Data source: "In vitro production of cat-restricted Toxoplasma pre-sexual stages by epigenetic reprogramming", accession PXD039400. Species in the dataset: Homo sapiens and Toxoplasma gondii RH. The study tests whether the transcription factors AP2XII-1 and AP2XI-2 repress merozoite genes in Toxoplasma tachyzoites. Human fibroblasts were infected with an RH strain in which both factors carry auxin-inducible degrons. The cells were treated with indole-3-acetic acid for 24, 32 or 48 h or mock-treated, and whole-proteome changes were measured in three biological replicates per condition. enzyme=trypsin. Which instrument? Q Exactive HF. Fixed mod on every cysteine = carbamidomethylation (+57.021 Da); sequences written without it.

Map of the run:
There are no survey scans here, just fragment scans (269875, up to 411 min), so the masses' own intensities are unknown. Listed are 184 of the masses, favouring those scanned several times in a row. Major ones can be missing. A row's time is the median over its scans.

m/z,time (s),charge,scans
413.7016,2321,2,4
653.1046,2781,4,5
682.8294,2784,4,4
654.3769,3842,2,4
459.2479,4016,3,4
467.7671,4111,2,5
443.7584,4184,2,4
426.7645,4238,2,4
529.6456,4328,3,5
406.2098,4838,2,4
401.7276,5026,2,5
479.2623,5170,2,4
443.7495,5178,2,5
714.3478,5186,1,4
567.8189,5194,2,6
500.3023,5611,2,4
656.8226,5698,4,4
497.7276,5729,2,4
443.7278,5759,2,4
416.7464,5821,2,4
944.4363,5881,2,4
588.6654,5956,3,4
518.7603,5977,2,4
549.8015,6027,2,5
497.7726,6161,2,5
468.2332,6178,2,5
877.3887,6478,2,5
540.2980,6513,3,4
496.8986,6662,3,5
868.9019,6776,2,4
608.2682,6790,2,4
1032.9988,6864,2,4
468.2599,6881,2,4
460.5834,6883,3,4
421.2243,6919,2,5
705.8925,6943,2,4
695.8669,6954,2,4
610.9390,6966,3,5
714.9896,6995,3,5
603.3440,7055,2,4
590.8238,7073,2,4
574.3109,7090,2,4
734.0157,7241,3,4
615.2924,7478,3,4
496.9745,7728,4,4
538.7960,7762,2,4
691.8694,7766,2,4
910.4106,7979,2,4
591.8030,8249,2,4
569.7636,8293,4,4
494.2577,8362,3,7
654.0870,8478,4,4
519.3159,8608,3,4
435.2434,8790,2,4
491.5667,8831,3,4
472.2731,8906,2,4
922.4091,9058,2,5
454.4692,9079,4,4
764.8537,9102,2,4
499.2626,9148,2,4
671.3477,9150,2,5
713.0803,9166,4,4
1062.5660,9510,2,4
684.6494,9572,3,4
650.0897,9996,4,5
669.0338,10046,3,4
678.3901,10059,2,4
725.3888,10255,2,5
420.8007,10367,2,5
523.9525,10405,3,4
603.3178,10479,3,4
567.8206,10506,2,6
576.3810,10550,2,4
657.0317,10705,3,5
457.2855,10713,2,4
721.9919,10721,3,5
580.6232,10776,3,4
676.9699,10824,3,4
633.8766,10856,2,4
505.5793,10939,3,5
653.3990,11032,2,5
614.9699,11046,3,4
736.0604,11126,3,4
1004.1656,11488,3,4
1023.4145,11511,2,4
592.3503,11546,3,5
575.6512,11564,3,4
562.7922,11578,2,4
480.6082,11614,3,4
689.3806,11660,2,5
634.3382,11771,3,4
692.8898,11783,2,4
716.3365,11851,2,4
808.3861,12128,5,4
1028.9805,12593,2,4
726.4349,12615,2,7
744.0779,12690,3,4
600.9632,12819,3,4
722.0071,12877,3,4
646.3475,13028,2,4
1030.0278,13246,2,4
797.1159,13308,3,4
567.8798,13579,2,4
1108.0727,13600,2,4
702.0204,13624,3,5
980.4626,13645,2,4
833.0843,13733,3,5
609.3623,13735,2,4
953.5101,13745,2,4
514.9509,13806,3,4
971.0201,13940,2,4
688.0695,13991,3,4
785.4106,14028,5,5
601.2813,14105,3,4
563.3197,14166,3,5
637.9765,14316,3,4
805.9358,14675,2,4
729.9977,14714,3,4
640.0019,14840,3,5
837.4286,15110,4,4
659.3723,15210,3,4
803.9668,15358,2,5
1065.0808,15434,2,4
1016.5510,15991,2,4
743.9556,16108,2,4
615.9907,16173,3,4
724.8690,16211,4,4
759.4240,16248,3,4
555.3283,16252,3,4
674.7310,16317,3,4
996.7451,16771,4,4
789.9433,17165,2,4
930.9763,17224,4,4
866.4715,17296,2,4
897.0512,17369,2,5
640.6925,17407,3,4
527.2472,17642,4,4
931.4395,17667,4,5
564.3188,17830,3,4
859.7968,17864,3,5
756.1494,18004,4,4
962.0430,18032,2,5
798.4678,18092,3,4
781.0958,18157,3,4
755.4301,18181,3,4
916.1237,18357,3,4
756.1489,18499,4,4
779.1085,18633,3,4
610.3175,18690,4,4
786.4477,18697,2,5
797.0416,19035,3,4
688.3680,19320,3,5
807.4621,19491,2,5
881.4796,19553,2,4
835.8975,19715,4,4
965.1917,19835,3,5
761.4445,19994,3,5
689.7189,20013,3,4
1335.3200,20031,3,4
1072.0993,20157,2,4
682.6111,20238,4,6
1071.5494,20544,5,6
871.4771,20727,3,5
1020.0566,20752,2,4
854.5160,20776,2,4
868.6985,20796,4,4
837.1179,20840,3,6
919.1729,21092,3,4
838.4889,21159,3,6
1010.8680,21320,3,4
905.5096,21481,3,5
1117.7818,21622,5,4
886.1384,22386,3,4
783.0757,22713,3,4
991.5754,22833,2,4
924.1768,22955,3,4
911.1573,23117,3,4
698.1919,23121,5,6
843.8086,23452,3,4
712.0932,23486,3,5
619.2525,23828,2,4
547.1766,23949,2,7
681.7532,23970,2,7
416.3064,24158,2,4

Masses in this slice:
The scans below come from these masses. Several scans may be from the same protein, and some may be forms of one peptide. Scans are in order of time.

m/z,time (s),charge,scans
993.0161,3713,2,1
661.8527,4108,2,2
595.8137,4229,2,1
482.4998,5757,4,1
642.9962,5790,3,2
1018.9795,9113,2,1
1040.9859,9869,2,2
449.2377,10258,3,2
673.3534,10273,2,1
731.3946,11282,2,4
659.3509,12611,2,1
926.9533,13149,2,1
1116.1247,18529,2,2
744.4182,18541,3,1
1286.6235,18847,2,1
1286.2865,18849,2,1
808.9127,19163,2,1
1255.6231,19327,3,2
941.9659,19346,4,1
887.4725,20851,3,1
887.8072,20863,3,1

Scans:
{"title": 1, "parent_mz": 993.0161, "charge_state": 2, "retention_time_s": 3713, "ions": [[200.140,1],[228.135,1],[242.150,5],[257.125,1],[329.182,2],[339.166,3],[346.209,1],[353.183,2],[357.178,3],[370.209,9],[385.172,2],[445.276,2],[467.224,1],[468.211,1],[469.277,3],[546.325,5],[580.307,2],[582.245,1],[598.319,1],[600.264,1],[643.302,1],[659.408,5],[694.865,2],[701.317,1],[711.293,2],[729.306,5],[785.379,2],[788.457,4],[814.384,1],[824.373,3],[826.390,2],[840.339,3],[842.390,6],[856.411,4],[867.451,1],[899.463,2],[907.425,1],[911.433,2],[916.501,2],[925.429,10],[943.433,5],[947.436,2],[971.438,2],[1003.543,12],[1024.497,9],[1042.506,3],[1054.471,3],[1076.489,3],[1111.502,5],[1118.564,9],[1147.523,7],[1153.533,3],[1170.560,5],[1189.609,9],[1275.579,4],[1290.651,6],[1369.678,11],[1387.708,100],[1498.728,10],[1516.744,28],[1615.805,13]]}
What it could be:
1. LQQVEPTADSQELTVQAK, very strong
Source protein: Myosin-D (Q9XYF6, Toxoplasma gondii)
Peak labels:
346.209	y3 +QAK
445.276	y4 +V
546.325	y5 +T
659.408	y6 +L
788.457	y7 +E
916.501	y8 +Q
1003.543	y9 +S
1118.564	y10 +D
1189.609	y11 +A
1290.651	y12 +T
1387.708	y13 +P
1516.744	y14 +E
1615.805	y15 +V
242.150	b2 +LQ
370.209	b3 +Q
469.277	b4 +V
598.319	b5 +E
867.451	b8 +PTA
200.140	y2-H2O
329.182	y3-NH3
1369.678	y13-H2O
1498.728	y14-H2O
353.183	b3-NH3
580.307	b5-H2O
228.135	int. QV
257.125	int. QQ
339.166	int. QVE-H2O
357.178	int. QVE
385.172	int. PTAD
600.264	int. PTADSQ
Likely interfering peptide: GKEEQAAAAPVASVPEENSASSATDEYQAEEEEEQKR (4+), giving b6 643.302, b8 785.379, b9 856.411, y8 1076.489, y9 1147.523, y10 1275.579

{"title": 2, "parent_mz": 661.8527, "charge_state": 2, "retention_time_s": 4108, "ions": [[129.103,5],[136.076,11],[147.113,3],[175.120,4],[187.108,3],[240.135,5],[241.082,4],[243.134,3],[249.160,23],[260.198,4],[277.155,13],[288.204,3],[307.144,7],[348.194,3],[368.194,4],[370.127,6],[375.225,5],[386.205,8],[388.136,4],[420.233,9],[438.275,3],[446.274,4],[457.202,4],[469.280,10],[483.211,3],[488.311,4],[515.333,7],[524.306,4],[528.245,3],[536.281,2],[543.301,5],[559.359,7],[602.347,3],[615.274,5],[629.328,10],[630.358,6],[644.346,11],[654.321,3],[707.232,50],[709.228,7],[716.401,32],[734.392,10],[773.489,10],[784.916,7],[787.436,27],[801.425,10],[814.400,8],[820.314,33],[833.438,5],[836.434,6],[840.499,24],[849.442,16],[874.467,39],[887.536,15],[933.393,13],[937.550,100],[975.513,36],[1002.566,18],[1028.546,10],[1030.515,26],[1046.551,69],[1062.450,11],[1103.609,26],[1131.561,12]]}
What it could be:
1. YLATSAGGNLDLK, very strong
Source protein: Myosin-D (Q9XYF6, Toxoplasma gondii)
Peak labels:
147.113	y1 +K
260.198	y2 +L
375.225	y3 +D
488.311	y4 +L
602.347	y5 +N
716.401	y7 +GG
787.436	y8 +A
874.467	y9 +S
975.513	y10 +T
1046.551	y11 +A
277.155	b2 +YL
348.194	b3 +A
129.103	y1-H2O
1028.546	y11-H2O
249.160	a2
136.076	imm Y

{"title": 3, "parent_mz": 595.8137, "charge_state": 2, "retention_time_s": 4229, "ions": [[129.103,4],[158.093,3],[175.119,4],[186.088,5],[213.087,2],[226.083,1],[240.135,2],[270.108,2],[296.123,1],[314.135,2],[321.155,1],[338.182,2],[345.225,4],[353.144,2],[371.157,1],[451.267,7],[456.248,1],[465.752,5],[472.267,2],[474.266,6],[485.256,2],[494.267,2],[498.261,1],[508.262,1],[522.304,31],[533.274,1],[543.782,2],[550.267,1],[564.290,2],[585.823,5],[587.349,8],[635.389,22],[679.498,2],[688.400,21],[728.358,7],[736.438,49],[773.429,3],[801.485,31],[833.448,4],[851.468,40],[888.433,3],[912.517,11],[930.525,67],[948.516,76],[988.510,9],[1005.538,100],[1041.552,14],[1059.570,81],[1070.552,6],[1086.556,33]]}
What it could be:
1. NAGPDTIALYR, very strong
Source protein: Myosin-D (Q9XYF6, Toxoplasma gondii)
Peak labels:
175.119	y1 +R
338.182	y2 +Y
451.267	y3 +L
522.304	y4 +A
635.389	y5 +I
736.438	y6 +T
851.468	y7 +D
948.516	y8 +P
1005.538	y9 +G
186.088	b2 +NA
321.155	y2-NH3
833.448	y7-H2O
465.752	y8-H2O++
988.510	y9-NH3
494.267	y9-H2O++
226.083	b3-NH3
158.093	a2
213.087	int. PD
270.108	int. GPD
296.123	int. PDT-H2O
314.135	int. PDT
371.157	int. GPDT
Likely interfering peptide: KEELTLEGIR (2+), giving y3 345.225, y4 474.266, y5 587.349, y6 688.400, y7 801.485, y8 930.525, y9 1059.570

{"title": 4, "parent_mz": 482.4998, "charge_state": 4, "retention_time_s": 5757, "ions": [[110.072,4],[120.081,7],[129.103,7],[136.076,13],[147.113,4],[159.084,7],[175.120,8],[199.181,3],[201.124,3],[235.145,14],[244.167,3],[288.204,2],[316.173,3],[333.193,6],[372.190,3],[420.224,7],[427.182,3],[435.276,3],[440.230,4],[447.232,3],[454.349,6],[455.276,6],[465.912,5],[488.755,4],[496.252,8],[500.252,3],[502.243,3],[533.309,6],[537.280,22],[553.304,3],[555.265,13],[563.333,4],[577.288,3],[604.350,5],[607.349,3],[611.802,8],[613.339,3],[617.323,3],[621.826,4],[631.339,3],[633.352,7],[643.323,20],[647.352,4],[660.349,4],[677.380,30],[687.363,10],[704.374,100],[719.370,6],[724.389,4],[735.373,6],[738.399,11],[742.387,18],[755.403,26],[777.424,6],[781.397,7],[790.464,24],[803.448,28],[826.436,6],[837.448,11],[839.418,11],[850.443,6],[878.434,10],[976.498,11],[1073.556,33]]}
What it could be:
1. DAPDVDKLPPHVFYASR, very strong
Source protein: Myosin-D (Q9XYF6, Toxoplasma gondii)
Peak labels:
175.120	y1 +R
333.193	y3 +AS
496.252	y4 +Y
643.323	y5 +F
742.387	y6 +V
440.230	y7++ +H
976.498	y8 +P
488.755	y8++
1073.556	y9 +P
537.280	y9++
724.389	y6-H2O
427.182	int. PDVD
110.072	imm H
120.081	imm F
136.076	imm Y

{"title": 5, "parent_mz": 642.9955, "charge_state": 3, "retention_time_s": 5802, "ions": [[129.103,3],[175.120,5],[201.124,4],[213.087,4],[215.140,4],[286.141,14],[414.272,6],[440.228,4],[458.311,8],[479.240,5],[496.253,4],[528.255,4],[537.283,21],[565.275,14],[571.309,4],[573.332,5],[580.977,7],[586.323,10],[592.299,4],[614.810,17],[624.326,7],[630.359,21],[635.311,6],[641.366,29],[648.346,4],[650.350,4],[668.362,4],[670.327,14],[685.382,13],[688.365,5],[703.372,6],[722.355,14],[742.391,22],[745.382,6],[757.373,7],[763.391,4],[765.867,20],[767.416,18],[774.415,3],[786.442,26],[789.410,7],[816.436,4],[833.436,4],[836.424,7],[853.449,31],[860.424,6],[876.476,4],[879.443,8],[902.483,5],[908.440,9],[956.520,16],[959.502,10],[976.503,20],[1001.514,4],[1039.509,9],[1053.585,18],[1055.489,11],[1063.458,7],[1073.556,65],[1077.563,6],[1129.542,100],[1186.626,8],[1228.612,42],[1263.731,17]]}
Same neutral mass as scan 4, in a different charge state. Shared peaks include scan 4's y1, y4, y6, y7++, y8, y9 and y9++.
What it could be:
1. DAPDVDKLPPHVFYASR, strong
Source protein: Myosin-D (Q9XYF6, Toxoplasma gondii)
Peak labels:
175.120	y1 +R
496.253	y4 +YAS
742.391	y6 +VF
879.443	y7 +H
440.228	y7++
976.503	y8 +P
1073.556	y9 +P
537.283	y9++
580.977	y15+++
836.424	b8-H2O
668.362	int. PDVDKL

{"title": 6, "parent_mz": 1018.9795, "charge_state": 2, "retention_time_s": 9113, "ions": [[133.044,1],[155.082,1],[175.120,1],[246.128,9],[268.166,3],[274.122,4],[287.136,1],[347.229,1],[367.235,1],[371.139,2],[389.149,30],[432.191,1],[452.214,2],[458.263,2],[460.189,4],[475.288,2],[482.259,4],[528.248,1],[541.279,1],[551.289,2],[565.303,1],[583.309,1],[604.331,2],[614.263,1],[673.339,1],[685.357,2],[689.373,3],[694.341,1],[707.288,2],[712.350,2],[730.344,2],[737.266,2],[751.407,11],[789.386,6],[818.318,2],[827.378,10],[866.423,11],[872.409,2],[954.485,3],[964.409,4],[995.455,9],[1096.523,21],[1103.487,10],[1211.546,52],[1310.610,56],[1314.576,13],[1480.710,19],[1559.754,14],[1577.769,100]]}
What it could be:
1. CLDAPGIVDTEDFEQTVK, very strong
Source protein: Myosin-D (Q9XYF6, Toxoplasma gondii)
Peak labels:
347.229	y3 +TVK
475.288	y4 +Q
604.331	y5 +E
751.407	y6 +F
866.423	y7 +D
995.455	y8 +E
1096.523	y9 +T
1211.546	y10 +D
1310.610	y11 +V
712.350	y12++ +I
1480.710	y13 +G
1577.769	y14 +P
789.386	y14++
274.122	b2 +CL
389.149	b3 +D
460.189	b4 +A
614.263	b6 +PG
458.263	y4-NH3
1559.754	y14-H2O
371.139	b3-H2O
133.044	a1
246.128	a2
432.191	a4
155.082	int. PG
268.166	int. PGI
367.235	int. PGIV
482.259	int. PGIVD
583.309	int. PGIVDT

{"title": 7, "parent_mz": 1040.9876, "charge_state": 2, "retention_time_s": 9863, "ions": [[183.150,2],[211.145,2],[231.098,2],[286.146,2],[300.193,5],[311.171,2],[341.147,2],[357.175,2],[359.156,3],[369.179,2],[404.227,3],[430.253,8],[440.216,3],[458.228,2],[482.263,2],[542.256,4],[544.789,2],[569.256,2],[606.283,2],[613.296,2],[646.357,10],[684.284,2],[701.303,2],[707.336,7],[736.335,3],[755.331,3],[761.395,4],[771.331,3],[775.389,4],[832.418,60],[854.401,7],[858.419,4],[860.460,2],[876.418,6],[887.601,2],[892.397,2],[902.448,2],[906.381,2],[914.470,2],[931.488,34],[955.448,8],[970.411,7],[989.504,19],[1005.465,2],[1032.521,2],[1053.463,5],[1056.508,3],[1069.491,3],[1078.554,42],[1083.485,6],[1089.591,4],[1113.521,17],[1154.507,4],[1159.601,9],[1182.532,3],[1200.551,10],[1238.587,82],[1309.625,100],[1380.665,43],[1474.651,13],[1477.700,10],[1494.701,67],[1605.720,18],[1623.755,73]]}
What it could be:
1. TEAGVENAACFVGESEAALR, very strong
Source protein: Myosin-D (Q9XYF6, Toxoplasma gondii)
Peak labels:
646.357	y6
775.389	y7 +E
832.418	y8 +G
931.488	y9 +V
1078.554	y10 +F
1238.587	y11 +C
1309.625	y12 +A
1380.665	y13 +A
1494.701	y14 +N
1623.755	y15 +E
231.098	b2 +TE
359.156	b4 +AG
458.228	b5 +V
701.303	b7 +EN
914.470	y9-NH3
1477.700	y14-NH3
1605.720	y15-H2O
341.147	b4-H2O
440.216	b5-H2O
569.256	b6-H2O
684.284	b7-NH3
755.331	b8-NH3
357.175	int. EAGV

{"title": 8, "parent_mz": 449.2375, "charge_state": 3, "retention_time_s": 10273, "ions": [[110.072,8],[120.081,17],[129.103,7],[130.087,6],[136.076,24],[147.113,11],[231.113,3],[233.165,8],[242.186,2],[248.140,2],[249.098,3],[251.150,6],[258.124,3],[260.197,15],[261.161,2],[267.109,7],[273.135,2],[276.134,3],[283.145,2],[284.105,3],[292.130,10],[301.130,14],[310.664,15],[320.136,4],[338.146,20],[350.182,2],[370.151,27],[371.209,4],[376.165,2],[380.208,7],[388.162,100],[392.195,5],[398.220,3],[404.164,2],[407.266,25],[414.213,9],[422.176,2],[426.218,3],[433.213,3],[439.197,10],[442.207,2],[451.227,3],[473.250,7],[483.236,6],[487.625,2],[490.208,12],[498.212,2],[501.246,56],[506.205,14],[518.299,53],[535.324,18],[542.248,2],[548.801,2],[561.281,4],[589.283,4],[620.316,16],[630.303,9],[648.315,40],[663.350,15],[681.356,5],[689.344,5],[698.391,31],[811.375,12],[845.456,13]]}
What it could be:
1. SYHIFYQFLK, very strong
Source protein: a variant or close relative of Myosin-D (Q9XYF6, Toxoplasma gondii)
Peak labels:
147.113	y1 +K
260.197	y2 +L
407.266	y3 +F
535.324	y4 +Q
698.391	y5 +Y
845.456	y6 +F
388.162	b3 +SYH
501.246	b4 +I
648.315	b5 +F
811.375	b6 +Y
129.103	y1-H2O
130.087	y1-NH3
242.186	y2-H2O
518.299	y4-NH3
681.356	y5-NH3
370.151	b3-H2O
483.236	b4-H2O
630.303	b5-H2O
473.250	a4
620.316	a5
233.165	int. IF-CO
248.140	int. QF-CO
251.150	int. HI
261.161	int. IF
273.135	int. YH-CO
276.134	int. QF
292.130	int. YQ
301.130	int. YH
398.220	int. HIF
414.213	int. YHI
439.197	int. FYQ
561.281	int. YHIF
110.072	imm H
120.081	imm F
136.076	imm Y

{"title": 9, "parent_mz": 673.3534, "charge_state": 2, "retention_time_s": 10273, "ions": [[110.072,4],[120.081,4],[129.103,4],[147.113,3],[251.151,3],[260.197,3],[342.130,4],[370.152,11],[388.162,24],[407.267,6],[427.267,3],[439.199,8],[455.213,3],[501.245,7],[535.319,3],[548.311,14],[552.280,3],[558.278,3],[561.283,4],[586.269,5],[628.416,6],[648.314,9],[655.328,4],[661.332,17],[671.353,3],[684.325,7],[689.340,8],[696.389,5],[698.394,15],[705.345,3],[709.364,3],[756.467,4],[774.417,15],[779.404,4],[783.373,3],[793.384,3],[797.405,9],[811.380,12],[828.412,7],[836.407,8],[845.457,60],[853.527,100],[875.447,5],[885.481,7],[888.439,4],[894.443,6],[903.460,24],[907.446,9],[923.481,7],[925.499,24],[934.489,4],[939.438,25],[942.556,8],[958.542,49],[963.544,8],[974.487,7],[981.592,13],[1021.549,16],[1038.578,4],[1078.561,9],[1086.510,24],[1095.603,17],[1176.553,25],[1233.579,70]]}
The same neutral mass as scan 8, at another charge and at about the same time. Shared peaks include that scan's b4, b5, b6, y1, y2, y3, y5 and y6.
What it could be:
1. SYHIFYQFLK, very strong
Source protein: a variant or close relative of Myosin-D (Q9XYF6, Toxoplasma gondii)
Peak labels:
147.113	y1 +K
260.197	y2 +L
407.267	y3 +F
698.394	y5 +YQ
845.457	y6 +F
958.542	y7 +I
1095.603	y8 +H
388.162	b3 +SYH
501.245	b4 +I
648.314	b5 +F
811.380	b6 +Y
939.438	b7 +Q
1086.510	b8 +F
129.103	y1-H2O
370.152	b3-H2O
439.199	int. FYQ
552.280	int. IFYQ
561.283	int. YHIF
586.269	int. FYQF
110.072	imm H
120.081	imm F
Likely interfering peptide: LKPEDITQIQPQQLVLR (3+), giving y5 628.416, y7 853.527, b8 925.499, y8 981.592

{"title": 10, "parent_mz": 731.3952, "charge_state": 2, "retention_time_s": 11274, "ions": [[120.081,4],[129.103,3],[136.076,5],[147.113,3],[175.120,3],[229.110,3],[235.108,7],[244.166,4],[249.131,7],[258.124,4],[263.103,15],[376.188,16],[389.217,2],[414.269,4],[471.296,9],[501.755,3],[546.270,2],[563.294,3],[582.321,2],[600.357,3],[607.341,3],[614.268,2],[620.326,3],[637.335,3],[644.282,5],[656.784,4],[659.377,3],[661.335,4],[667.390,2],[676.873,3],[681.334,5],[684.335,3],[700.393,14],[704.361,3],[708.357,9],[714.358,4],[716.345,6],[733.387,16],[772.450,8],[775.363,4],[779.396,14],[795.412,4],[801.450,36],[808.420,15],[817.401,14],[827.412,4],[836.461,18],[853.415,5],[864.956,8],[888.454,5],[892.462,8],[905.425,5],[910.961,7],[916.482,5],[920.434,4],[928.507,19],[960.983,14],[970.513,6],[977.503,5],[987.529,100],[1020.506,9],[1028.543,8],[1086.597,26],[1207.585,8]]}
What it could be:
1. DFLVWTTQGPAVK, very strong
Source protein: Myosin-D (Q9XYF6, Toxoplasma gondii)
Peak labels:
147.113	y1 +K
414.269	y4 +PAV
471.296	y5 +G
801.450	y8 +TTQ
987.529	y9 +W
1086.597	y10 +V
263.103	b2 +DF
376.188	b3 +L
661.335	b5 +VW
129.103	y1-H2O
582.321	y6-NH3
235.108	a2
120.081	imm F

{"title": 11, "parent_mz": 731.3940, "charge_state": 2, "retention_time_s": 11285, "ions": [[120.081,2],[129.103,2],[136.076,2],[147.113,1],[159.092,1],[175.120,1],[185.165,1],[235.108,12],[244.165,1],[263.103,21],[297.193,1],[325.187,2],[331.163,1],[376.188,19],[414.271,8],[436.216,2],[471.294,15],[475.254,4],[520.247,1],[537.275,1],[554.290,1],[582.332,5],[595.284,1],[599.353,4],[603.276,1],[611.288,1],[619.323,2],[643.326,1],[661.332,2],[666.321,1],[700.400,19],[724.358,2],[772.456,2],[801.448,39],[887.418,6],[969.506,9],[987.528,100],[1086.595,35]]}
The same precursor as scan 10 and at about the same time. Shared peaks include that scan's b3, b5, y1, y4, y5, y8, y9 and y10.
What it could be:
1. DFLVWTTQGPAVK, very strong
Source protein: Myosin-D (Q9XYF6, Toxoplasma gondii)
Peak labels:
147.113	y1 +K
414.271	y4 +PAV
471.294	y5 +G
599.353	y6 +Q
700.400	y7 +T
801.448	y8 +T
987.528	y9 +W
1086.595	y10 +V
263.103	b2 +DF
376.188	b3 +L
475.254	b4 +V
661.332	b5 +W
129.103	y1-H2O
643.326	b5-H2O
235.108	a2
325.187	int. GPAV
331.163	int. TTQ
120.081	imm F
159.092	imm W

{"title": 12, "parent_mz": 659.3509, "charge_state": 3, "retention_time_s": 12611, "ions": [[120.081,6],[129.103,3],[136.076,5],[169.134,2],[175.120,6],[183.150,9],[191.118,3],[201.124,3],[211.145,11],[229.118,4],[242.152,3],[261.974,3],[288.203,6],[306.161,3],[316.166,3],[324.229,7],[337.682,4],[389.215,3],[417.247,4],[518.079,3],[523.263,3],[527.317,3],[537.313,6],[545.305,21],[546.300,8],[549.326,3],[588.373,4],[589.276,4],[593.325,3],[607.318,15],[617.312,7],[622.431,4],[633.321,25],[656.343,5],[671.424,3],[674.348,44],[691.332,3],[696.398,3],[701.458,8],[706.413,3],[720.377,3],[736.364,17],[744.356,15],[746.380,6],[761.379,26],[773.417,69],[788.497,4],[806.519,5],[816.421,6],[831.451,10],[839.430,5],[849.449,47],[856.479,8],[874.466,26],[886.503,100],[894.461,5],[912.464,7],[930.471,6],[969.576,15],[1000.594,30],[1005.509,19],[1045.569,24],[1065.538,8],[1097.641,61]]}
What it could be:
1. IQTAIM[Oxidation]AANPVLEAFGNAK with an M+1 precursor, very strong
Source protein: Myosin-D (Q9XYF6, Toxoplasma gondii)
Peak labels:
389.215	y4
607.318	y6 +AF
736.364	y7 +E
849.449	y8 +L
1045.569	y10 +PV
242.152	b2 +IQ
527.317	b5 +TAI
674.348	b6 +M[Oxidation]
816.421	b8 +AA
930.471	b9 +N
129.103	y1-H2O
201.124	y2-NH3
831.451	y8-H2O
656.343	b6-H2O
912.464	b9-H2O
120.081	imm F

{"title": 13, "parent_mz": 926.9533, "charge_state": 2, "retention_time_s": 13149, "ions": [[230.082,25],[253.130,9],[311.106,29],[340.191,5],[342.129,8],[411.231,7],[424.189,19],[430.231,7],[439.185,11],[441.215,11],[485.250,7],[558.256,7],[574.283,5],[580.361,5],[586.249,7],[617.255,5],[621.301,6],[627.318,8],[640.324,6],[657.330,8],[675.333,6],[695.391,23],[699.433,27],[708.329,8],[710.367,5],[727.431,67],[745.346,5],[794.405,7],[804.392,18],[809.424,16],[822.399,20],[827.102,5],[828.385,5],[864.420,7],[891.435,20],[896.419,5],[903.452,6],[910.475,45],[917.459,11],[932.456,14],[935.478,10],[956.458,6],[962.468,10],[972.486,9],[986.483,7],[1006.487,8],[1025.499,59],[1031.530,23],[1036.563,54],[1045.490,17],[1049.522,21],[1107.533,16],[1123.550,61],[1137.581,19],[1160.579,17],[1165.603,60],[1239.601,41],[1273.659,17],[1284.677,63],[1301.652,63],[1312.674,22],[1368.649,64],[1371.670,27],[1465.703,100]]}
What it could be:
1. YM[Oxidation]LQPLEAYTFINPH, moderate
Source protein: Myosin-D (Q9XYF6, Toxoplasma gondii), if the peptide is right
Peak labels:
253.130	y2 +PH
627.318	y5 +FIN
1301.652	y11
311.106	b2 +YM[Oxidation]
424.189	b3 +L
891.435	b7
962.468	b8 +A
710.367	y6-H2O
1107.533	b9-H2O

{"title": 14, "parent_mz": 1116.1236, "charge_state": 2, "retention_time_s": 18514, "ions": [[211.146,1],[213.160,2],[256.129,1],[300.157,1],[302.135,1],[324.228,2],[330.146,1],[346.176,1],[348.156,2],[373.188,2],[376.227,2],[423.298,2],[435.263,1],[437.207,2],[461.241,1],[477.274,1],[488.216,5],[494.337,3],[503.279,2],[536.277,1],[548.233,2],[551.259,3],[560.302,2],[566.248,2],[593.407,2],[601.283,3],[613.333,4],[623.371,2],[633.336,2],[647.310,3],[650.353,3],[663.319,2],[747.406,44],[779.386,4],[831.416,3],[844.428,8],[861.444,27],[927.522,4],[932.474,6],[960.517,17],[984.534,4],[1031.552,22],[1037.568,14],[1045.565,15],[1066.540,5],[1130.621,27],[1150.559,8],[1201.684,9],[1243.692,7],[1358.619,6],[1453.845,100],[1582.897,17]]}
What it could be:
1. VIYTTAEPLIVAVNPFQDLK, very strong
Source protein: Myosin-D (Q9XYF6, Toxoplasma gondii)
Peak labels:
503.279	y4
650.353	y5 +F
747.406	y6 +P
861.444	y7 +N
960.517	y8 +V
1031.552	y9 +A
1130.621	y10 +V
1243.692	y11 +I
1453.845	y13 +PL
1582.897	y14 +E
213.160	b2 +VI
376.227	b3 +Y
477.274	b4 +T
633.336	y5-NH3
844.428	y7-NH3
560.302	b5-H2O
211.146	int. PL
302.135	int. TAE
324.228	int. PLI
373.188	int. PFQ
423.298	int. PLIV
437.207	int. YTTA
488.216	int. PFQD
494.337	int. PLIVA
593.407	int. PLIVAV

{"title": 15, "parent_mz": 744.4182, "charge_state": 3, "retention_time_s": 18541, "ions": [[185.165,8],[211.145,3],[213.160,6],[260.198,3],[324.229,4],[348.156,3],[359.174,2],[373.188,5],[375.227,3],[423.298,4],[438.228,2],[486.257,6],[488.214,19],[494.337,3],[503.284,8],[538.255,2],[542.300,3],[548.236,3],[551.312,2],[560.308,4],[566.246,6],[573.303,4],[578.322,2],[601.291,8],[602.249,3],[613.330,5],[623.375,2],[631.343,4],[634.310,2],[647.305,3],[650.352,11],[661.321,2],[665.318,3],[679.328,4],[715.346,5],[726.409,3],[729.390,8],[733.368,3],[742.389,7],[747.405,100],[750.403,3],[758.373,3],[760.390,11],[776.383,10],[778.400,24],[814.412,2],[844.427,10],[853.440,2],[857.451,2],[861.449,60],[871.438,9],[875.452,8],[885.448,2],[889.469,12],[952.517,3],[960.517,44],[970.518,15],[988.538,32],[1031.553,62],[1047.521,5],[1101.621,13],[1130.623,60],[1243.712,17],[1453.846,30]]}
Same neutral mass as scan 14, in a different charge state and at about the same time. The peaks in common include that scan's y5, y6, y7, y8, y9, y10, y11 and y13.
What it could be:
1. VIYTTAEPLIVAVNPFQDLK, very strong
Source protein: Myosin-D (Q9XYF6, Toxoplasma gondii)
Peak labels:
260.198	y2 +LK
375.227	y3 +D
503.284	y4 +Q
650.352	y5 +F
747.405	y6 +P
861.449	y7 +N
960.517	y8 +V
1031.553	y9 +A
1130.623	y10 +V
1243.712	y11 +I
1453.846	y13 +PL
213.160	b2 +VI
578.322	b5 +YTT
778.400	b7 +AE
875.452	b8 +P
988.538	b9 +L
1101.621	b10 +I
486.257	y4-NH3
729.390	y6-H2O
844.427	y7-NH3
560.308	b5-H2O
631.343	b6-H2O
760.390	b7-H2O
970.518	b9-H2O
185.165	a2
750.403	a7
211.145	int. PL
324.229	int. PLI
359.174	int. NPF
373.188	int. PFQ
423.298	int. PLIV
488.214	int. PFQD
494.337	int. PLIVA

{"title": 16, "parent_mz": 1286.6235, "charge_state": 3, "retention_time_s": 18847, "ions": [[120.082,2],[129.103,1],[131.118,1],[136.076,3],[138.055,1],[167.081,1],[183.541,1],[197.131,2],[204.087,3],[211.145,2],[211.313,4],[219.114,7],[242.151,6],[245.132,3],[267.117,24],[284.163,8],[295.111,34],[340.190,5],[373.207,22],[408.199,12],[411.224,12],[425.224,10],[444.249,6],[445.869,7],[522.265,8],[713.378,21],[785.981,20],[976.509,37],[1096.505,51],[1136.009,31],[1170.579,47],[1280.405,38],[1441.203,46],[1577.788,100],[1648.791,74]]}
What it could be:
1. YMLQPLEAYTFINPHCLDAPGIVDTEDFEQTVK with an M+3 precursor, weak
Source protein: Myosin-D (Q9XYF6, Toxoplasma gondii), if the peptide is right
Peak labels:
1096.505	y9
1577.788	y14
1648.791	y15 +A
295.111	b2 +YM
408.199	b3 +L
129.103	y1-H2O
267.117	a2
211.145	int. PL
242.151	int. LQ
245.132	int. ML
340.190	int. PLE
411.224	int. PLEA
120.082	imm F
136.076	imm Y

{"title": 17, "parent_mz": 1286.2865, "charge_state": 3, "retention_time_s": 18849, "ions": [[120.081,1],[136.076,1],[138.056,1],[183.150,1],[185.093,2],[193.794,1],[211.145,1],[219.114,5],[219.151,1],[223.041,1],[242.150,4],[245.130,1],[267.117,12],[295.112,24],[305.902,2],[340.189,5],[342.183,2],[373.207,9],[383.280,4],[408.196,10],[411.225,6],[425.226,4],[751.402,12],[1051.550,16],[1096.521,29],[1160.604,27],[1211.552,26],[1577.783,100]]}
What it could be:
1. YMLQPLEAYTFINPHCLDAPGIVDTEDFEQTVK with an M+2 precursor, weak
Source protein: Myosin-D (Q9XYF6, Toxoplasma gondii), if the peptide is right
Peak labels:
751.402	y6
1096.521	y9 +TED
1211.552	y10 +D
1577.783	y14
295.112	b2 +YM
408.196	b3 +L
267.117	a2
183.150	int. PL-CO
211.145	int. PL
242.150	int. LQ
340.189	int. PLE
411.225	int. PLEA
120.081	imm F
136.076	imm Y

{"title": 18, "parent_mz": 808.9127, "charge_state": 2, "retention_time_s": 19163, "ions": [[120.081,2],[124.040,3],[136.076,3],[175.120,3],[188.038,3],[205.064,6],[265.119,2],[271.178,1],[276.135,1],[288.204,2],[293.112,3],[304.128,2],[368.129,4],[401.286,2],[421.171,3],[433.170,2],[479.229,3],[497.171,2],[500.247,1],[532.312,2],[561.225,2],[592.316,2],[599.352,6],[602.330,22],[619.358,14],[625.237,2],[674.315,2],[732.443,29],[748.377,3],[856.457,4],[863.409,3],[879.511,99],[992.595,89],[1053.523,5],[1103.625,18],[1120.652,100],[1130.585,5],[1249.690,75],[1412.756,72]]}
What it could be:
1. GM[Oxidation]YEQLFLW[Dioxidation]IIR, strong
Source protein: a variant or close relative of Myosin-D (Q9XYF6, Toxoplasma gondii)
Peak labels:
175.120	y1 +R
288.204	y2 +I
401.286	y3 +I
619.358	y4 +W[Dioxidation]
732.443	y5 +L
879.511	y6 +F
992.595	y7 +L
1120.652	y8 +Q
1249.690	y9 +E
1412.756	y10 +Y
205.064	b2 +GM[Oxidation]
368.129	b3 +Y
497.171	b4 +E
625.237	b5 +Q
271.178	y2-NH3
602.330	y4-NH3
1103.625	y8-NH3
304.128	b3-CH4SO
433.170	b4-CH4SO
674.315	b6-CH4SO
265.119	int. YE-CO
293.112	int. YE
421.171	int. YEQ
479.229	int. FLW[Dioxidation]
592.316	int. LFLW[Dioxidation]
120.081	imm F
136.076	imm Y

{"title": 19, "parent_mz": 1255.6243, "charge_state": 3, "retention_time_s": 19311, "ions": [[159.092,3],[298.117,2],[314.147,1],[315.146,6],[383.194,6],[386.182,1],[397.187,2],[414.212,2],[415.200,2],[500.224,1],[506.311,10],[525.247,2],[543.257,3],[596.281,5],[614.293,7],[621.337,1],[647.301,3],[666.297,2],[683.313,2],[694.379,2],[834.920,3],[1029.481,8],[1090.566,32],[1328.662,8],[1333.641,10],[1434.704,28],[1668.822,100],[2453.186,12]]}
What it could be:
1. EVWQANPGIDPLTYGDIGGLPHTNEPCVLDFLAR, strong
Source protein: Myosin-D (Q9XYF6, Toxoplasma gondii)
Peak labels:
506.311	y4
621.337	y5 +D
1090.566	y9
1333.641	y11 +NE
1434.704	y12 +T
1668.822	y14 +PH
834.920	y14++
415.200	b3 +EVW
543.257	b4 +Q
614.293	b5 +A
397.187	b3-H2O
525.247	b4-H2O
596.281	b5-H2O
314.147	int. QAN
315.146	int. WQ
383.194	int. PGID
386.182	int. WQA
414.212	int. VWQ
500.224	int. WQAN
647.301	int. PLTYGD
159.092	imm W

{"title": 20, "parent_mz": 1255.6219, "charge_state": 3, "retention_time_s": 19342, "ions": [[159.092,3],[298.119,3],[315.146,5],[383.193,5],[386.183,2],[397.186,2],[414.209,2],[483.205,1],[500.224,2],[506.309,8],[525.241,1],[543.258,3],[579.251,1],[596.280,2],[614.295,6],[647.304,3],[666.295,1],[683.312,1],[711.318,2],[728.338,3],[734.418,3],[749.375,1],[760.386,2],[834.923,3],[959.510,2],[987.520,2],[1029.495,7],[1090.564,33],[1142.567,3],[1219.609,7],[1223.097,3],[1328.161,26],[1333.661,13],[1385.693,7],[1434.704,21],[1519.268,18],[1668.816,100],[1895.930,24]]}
Same precursor as scan 19. Shared peaks include that scan's b4, b5, y4, y9, y11, y12, y14 and y14++.
What it could be:
1. EVWQANPGIDPLTYGDIGGLPHTNEPCVLDFLAR, strong
Source protein: Myosin-D (Q9XYF6, Toxoplasma gondii)
Peak labels:
506.309	y4
734.418	y6 +LD
1090.564	y9 +PCV
1219.609	y10 +E
1333.661	y11 +N
1434.704	y12 +T
1668.816	y14 +PH
834.923	y14++
1895.930	y17 +GGL
1223.097	y22++
1328.161	y24++ +PL
1385.693	y25++ +D
1519.268	y28++ +PGI
543.258	b4
614.295	b5 +A
728.338	b6 +N
397.186	b3-H2O
525.241	b4-H2O
596.280	b5-H2O
711.318	b6-NH3
315.146	int. WQ
383.193	int. PGID
386.183	int. WQA
500.224	int. WQAN
579.251	int. PHTNE
647.304	int. PLTYGD
159.092	imm W

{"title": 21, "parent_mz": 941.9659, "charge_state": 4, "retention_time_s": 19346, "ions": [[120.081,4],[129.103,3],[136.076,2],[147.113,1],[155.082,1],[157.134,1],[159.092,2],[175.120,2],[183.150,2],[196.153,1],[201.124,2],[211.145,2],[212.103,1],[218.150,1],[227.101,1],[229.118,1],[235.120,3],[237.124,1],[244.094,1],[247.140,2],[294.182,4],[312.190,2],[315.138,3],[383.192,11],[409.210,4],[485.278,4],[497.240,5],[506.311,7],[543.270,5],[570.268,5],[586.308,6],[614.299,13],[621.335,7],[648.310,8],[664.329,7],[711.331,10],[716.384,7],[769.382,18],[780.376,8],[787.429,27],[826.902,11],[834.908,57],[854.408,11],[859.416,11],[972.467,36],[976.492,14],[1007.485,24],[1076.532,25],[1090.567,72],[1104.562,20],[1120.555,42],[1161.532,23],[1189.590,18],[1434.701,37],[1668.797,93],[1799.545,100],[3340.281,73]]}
The same neutral mass as scan 20, in a different charge state and at about the same time. Shared peaks include scan 20's b5, y4, y9, y12, y14 and y14++.
What it could be:
1. EVWQANPGIDPLTYGDIGGLPHTNEPCVLDFLAR, weak
Source protein: Myosin-D (Q9XYF6, Toxoplasma gondii), if the peptide is right
Peak labels:
175.120	y1 +R
506.311	y4 +FLA
621.335	y5 +D
1090.567	y9
1434.701	y12 +TNE
1668.797	y14 +PH
834.908	y14++
229.118	b2 +EV
614.299	b5 +WQA
976.492	y8-NH3
201.124	a2
294.182	int. PLT-H2O
312.190	int. PLT
383.192	int. PGID
120.081	imm F
136.076	imm Y
159.092	imm W

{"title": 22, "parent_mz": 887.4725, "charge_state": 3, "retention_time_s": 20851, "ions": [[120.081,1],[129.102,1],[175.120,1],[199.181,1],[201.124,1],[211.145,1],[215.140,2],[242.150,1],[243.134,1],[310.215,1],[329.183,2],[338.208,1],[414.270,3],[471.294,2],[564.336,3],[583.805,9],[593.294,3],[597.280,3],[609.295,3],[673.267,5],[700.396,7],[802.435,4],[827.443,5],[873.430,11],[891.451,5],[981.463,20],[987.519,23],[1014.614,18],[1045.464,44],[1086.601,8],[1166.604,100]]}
Relative to scan 10, this peptide measures about 1198.62 Da heavier. The peaks in common include that scan's y4, y5, y9 and y10.
What it could be:
1. AGSLIEGVESAGKDFLVWTTQGPAVK, weak
Source protein: Myosin-D (Q9XYF6, Toxoplasma gondii), if the peptide is right
Peak labels:
414.270	y4
471.294	y5 +G
700.396	y7 +TQ
987.519	y9 +WT
1086.601	y10 +V
1166.604	y22++
329.183	b4
129.102	y1-H2O
201.124	int. SL
215.140	int. IE-CO
243.134	int. IE
120.081	imm F

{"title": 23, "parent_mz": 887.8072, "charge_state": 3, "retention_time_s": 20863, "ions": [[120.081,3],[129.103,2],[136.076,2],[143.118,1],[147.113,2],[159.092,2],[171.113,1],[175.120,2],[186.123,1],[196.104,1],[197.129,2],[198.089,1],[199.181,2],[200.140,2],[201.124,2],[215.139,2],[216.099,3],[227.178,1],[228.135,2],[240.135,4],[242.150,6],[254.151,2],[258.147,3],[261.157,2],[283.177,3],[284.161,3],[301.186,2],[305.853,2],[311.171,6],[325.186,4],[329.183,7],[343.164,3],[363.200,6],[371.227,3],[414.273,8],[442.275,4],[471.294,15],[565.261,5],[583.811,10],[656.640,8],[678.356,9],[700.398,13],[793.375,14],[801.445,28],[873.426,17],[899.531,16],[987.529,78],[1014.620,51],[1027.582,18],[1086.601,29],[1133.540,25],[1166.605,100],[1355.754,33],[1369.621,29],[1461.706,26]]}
What it could be:
1. AGSLIEGVESAGKDFLVWTTQGPAVK with an M+1 precursor, strong
Source protein: Myosin-D (Q9XYF6, Toxoplasma gondii)
Peak labels:
147.113	y1 +K
414.273	y4 +PAV
471.294	y5 +G
700.398	y7 +TQ
801.445	y8 +T
987.529	y9 +W
1086.601	y10 +V
1166.605	y22++
216.099	b3 +AGS
329.183	b4 +L
442.275	b5 +I
1461.706	b15
129.103	y1-H2O
198.089	b3-H2O
311.171	b4-H2O
301.186	a4
143.118	int. AV-CO
171.113	int. AV
186.123	int. GK
199.181	int. LI-CO
201.124	int. SL
227.178	int. LI
240.135	int. GSL-H2O
258.147	int. GSL
325.186	int. GPAV
120.081	imm F
159.092	imm W

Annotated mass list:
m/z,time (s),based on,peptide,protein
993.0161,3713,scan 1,LQQVEPTADSQELTVQAK,Myosin-D (Q9XYF6)
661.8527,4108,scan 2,YLATSAGGNLDLK,Myosin-D (Q9XYF6)
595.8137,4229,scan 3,NAGPDTIALYR,Myosin-D (Q9XYF6)
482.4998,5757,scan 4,DAPDVDKLPPHVFYASR,Myosin-D (Q9XYF6)
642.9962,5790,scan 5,DAPDVDKLPPHVFYASR,Myosin-D (Q9XYF6)
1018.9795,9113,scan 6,CLDAPGIVDTEDFEQTVK,Myosin-D (Q9XYF6)
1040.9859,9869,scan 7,TEAGVENAACFVGESEAALR,Myosin-D (Q9XYF6)
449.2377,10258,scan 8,SYHIFYQFLK,a variant or close relative of Myosin-D (Q9XYF6)
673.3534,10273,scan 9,SYHIFYQFLK,a variant or close relative of Myosin-D (Q9XYF6)
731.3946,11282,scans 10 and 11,DFLVWTTQGPAVK,Myosin-D (Q9XYF6)
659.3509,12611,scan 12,IQTAIM[Oxidation]AANPVLEAFGNAK with an M+1 precursor,Myosin-D (Q9XYF6)
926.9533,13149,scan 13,YM[Oxidation]LQPLEAYTFINPH (uncertain),"Myosin-D (Q9XYF6), if the peptide is right"
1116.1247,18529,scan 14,VIYTTAEPLIVAVNPFQDLK,Myosin-D (Q9XYF6)
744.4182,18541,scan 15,VIYTTAEPLIVAVNPFQDLK,Myosin-D (Q9XYF6)
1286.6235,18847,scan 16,YMLQPLEAYTFINPHCLDAPGIVDTEDFEQTVK with an M+3 precursor (uncertain),"Myosin-D (Q9XYF6), if the peptide is right"
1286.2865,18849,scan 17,YMLQPLEAYTFINPHCLDAPGIVDTEDFEQTVK with an M+2 precursor (uncertain),"Myosin-D (Q9XYF6), if the peptide is right"
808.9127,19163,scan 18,GM[Oxidation]YEQLFLW[Dioxidation]IIR,a variant or close relative of Myosin-D (Q9XYF6)
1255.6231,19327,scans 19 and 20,EVWQANPGIDPLTYGDIGGLPHTNEPCVLDFLAR,Myosin-D (Q9XYF6)
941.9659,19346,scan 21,EVWQANPGIDPLTYGDIGGLPHTNEPCVLDFLAR (uncertain),"Myosin-D (Q9XYF6), if the peptide is right"
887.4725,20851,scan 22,AGSLIEGVESAGKDFLVWTTQGPAVK (uncertain),"Myosin-D (Q9XYF6), if the peptide is right"
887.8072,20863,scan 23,AGSLIEGVESAGKDFLVWTTQGPAVK with an M+1 precursor,Myosin-D (Q9XYF6)

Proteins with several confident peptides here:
- Scans 1, 2, 3, 4, 5, 6, 7, 8, 9, 10, 11, 12, 14, 15, 18, 19, 20 and 23: 13 peptides of Myosin-D (Q9XYF6, Toxoplasma gondii) or of its close relatives. Scans 13, 16, 17, 21 and 22 may belong here too.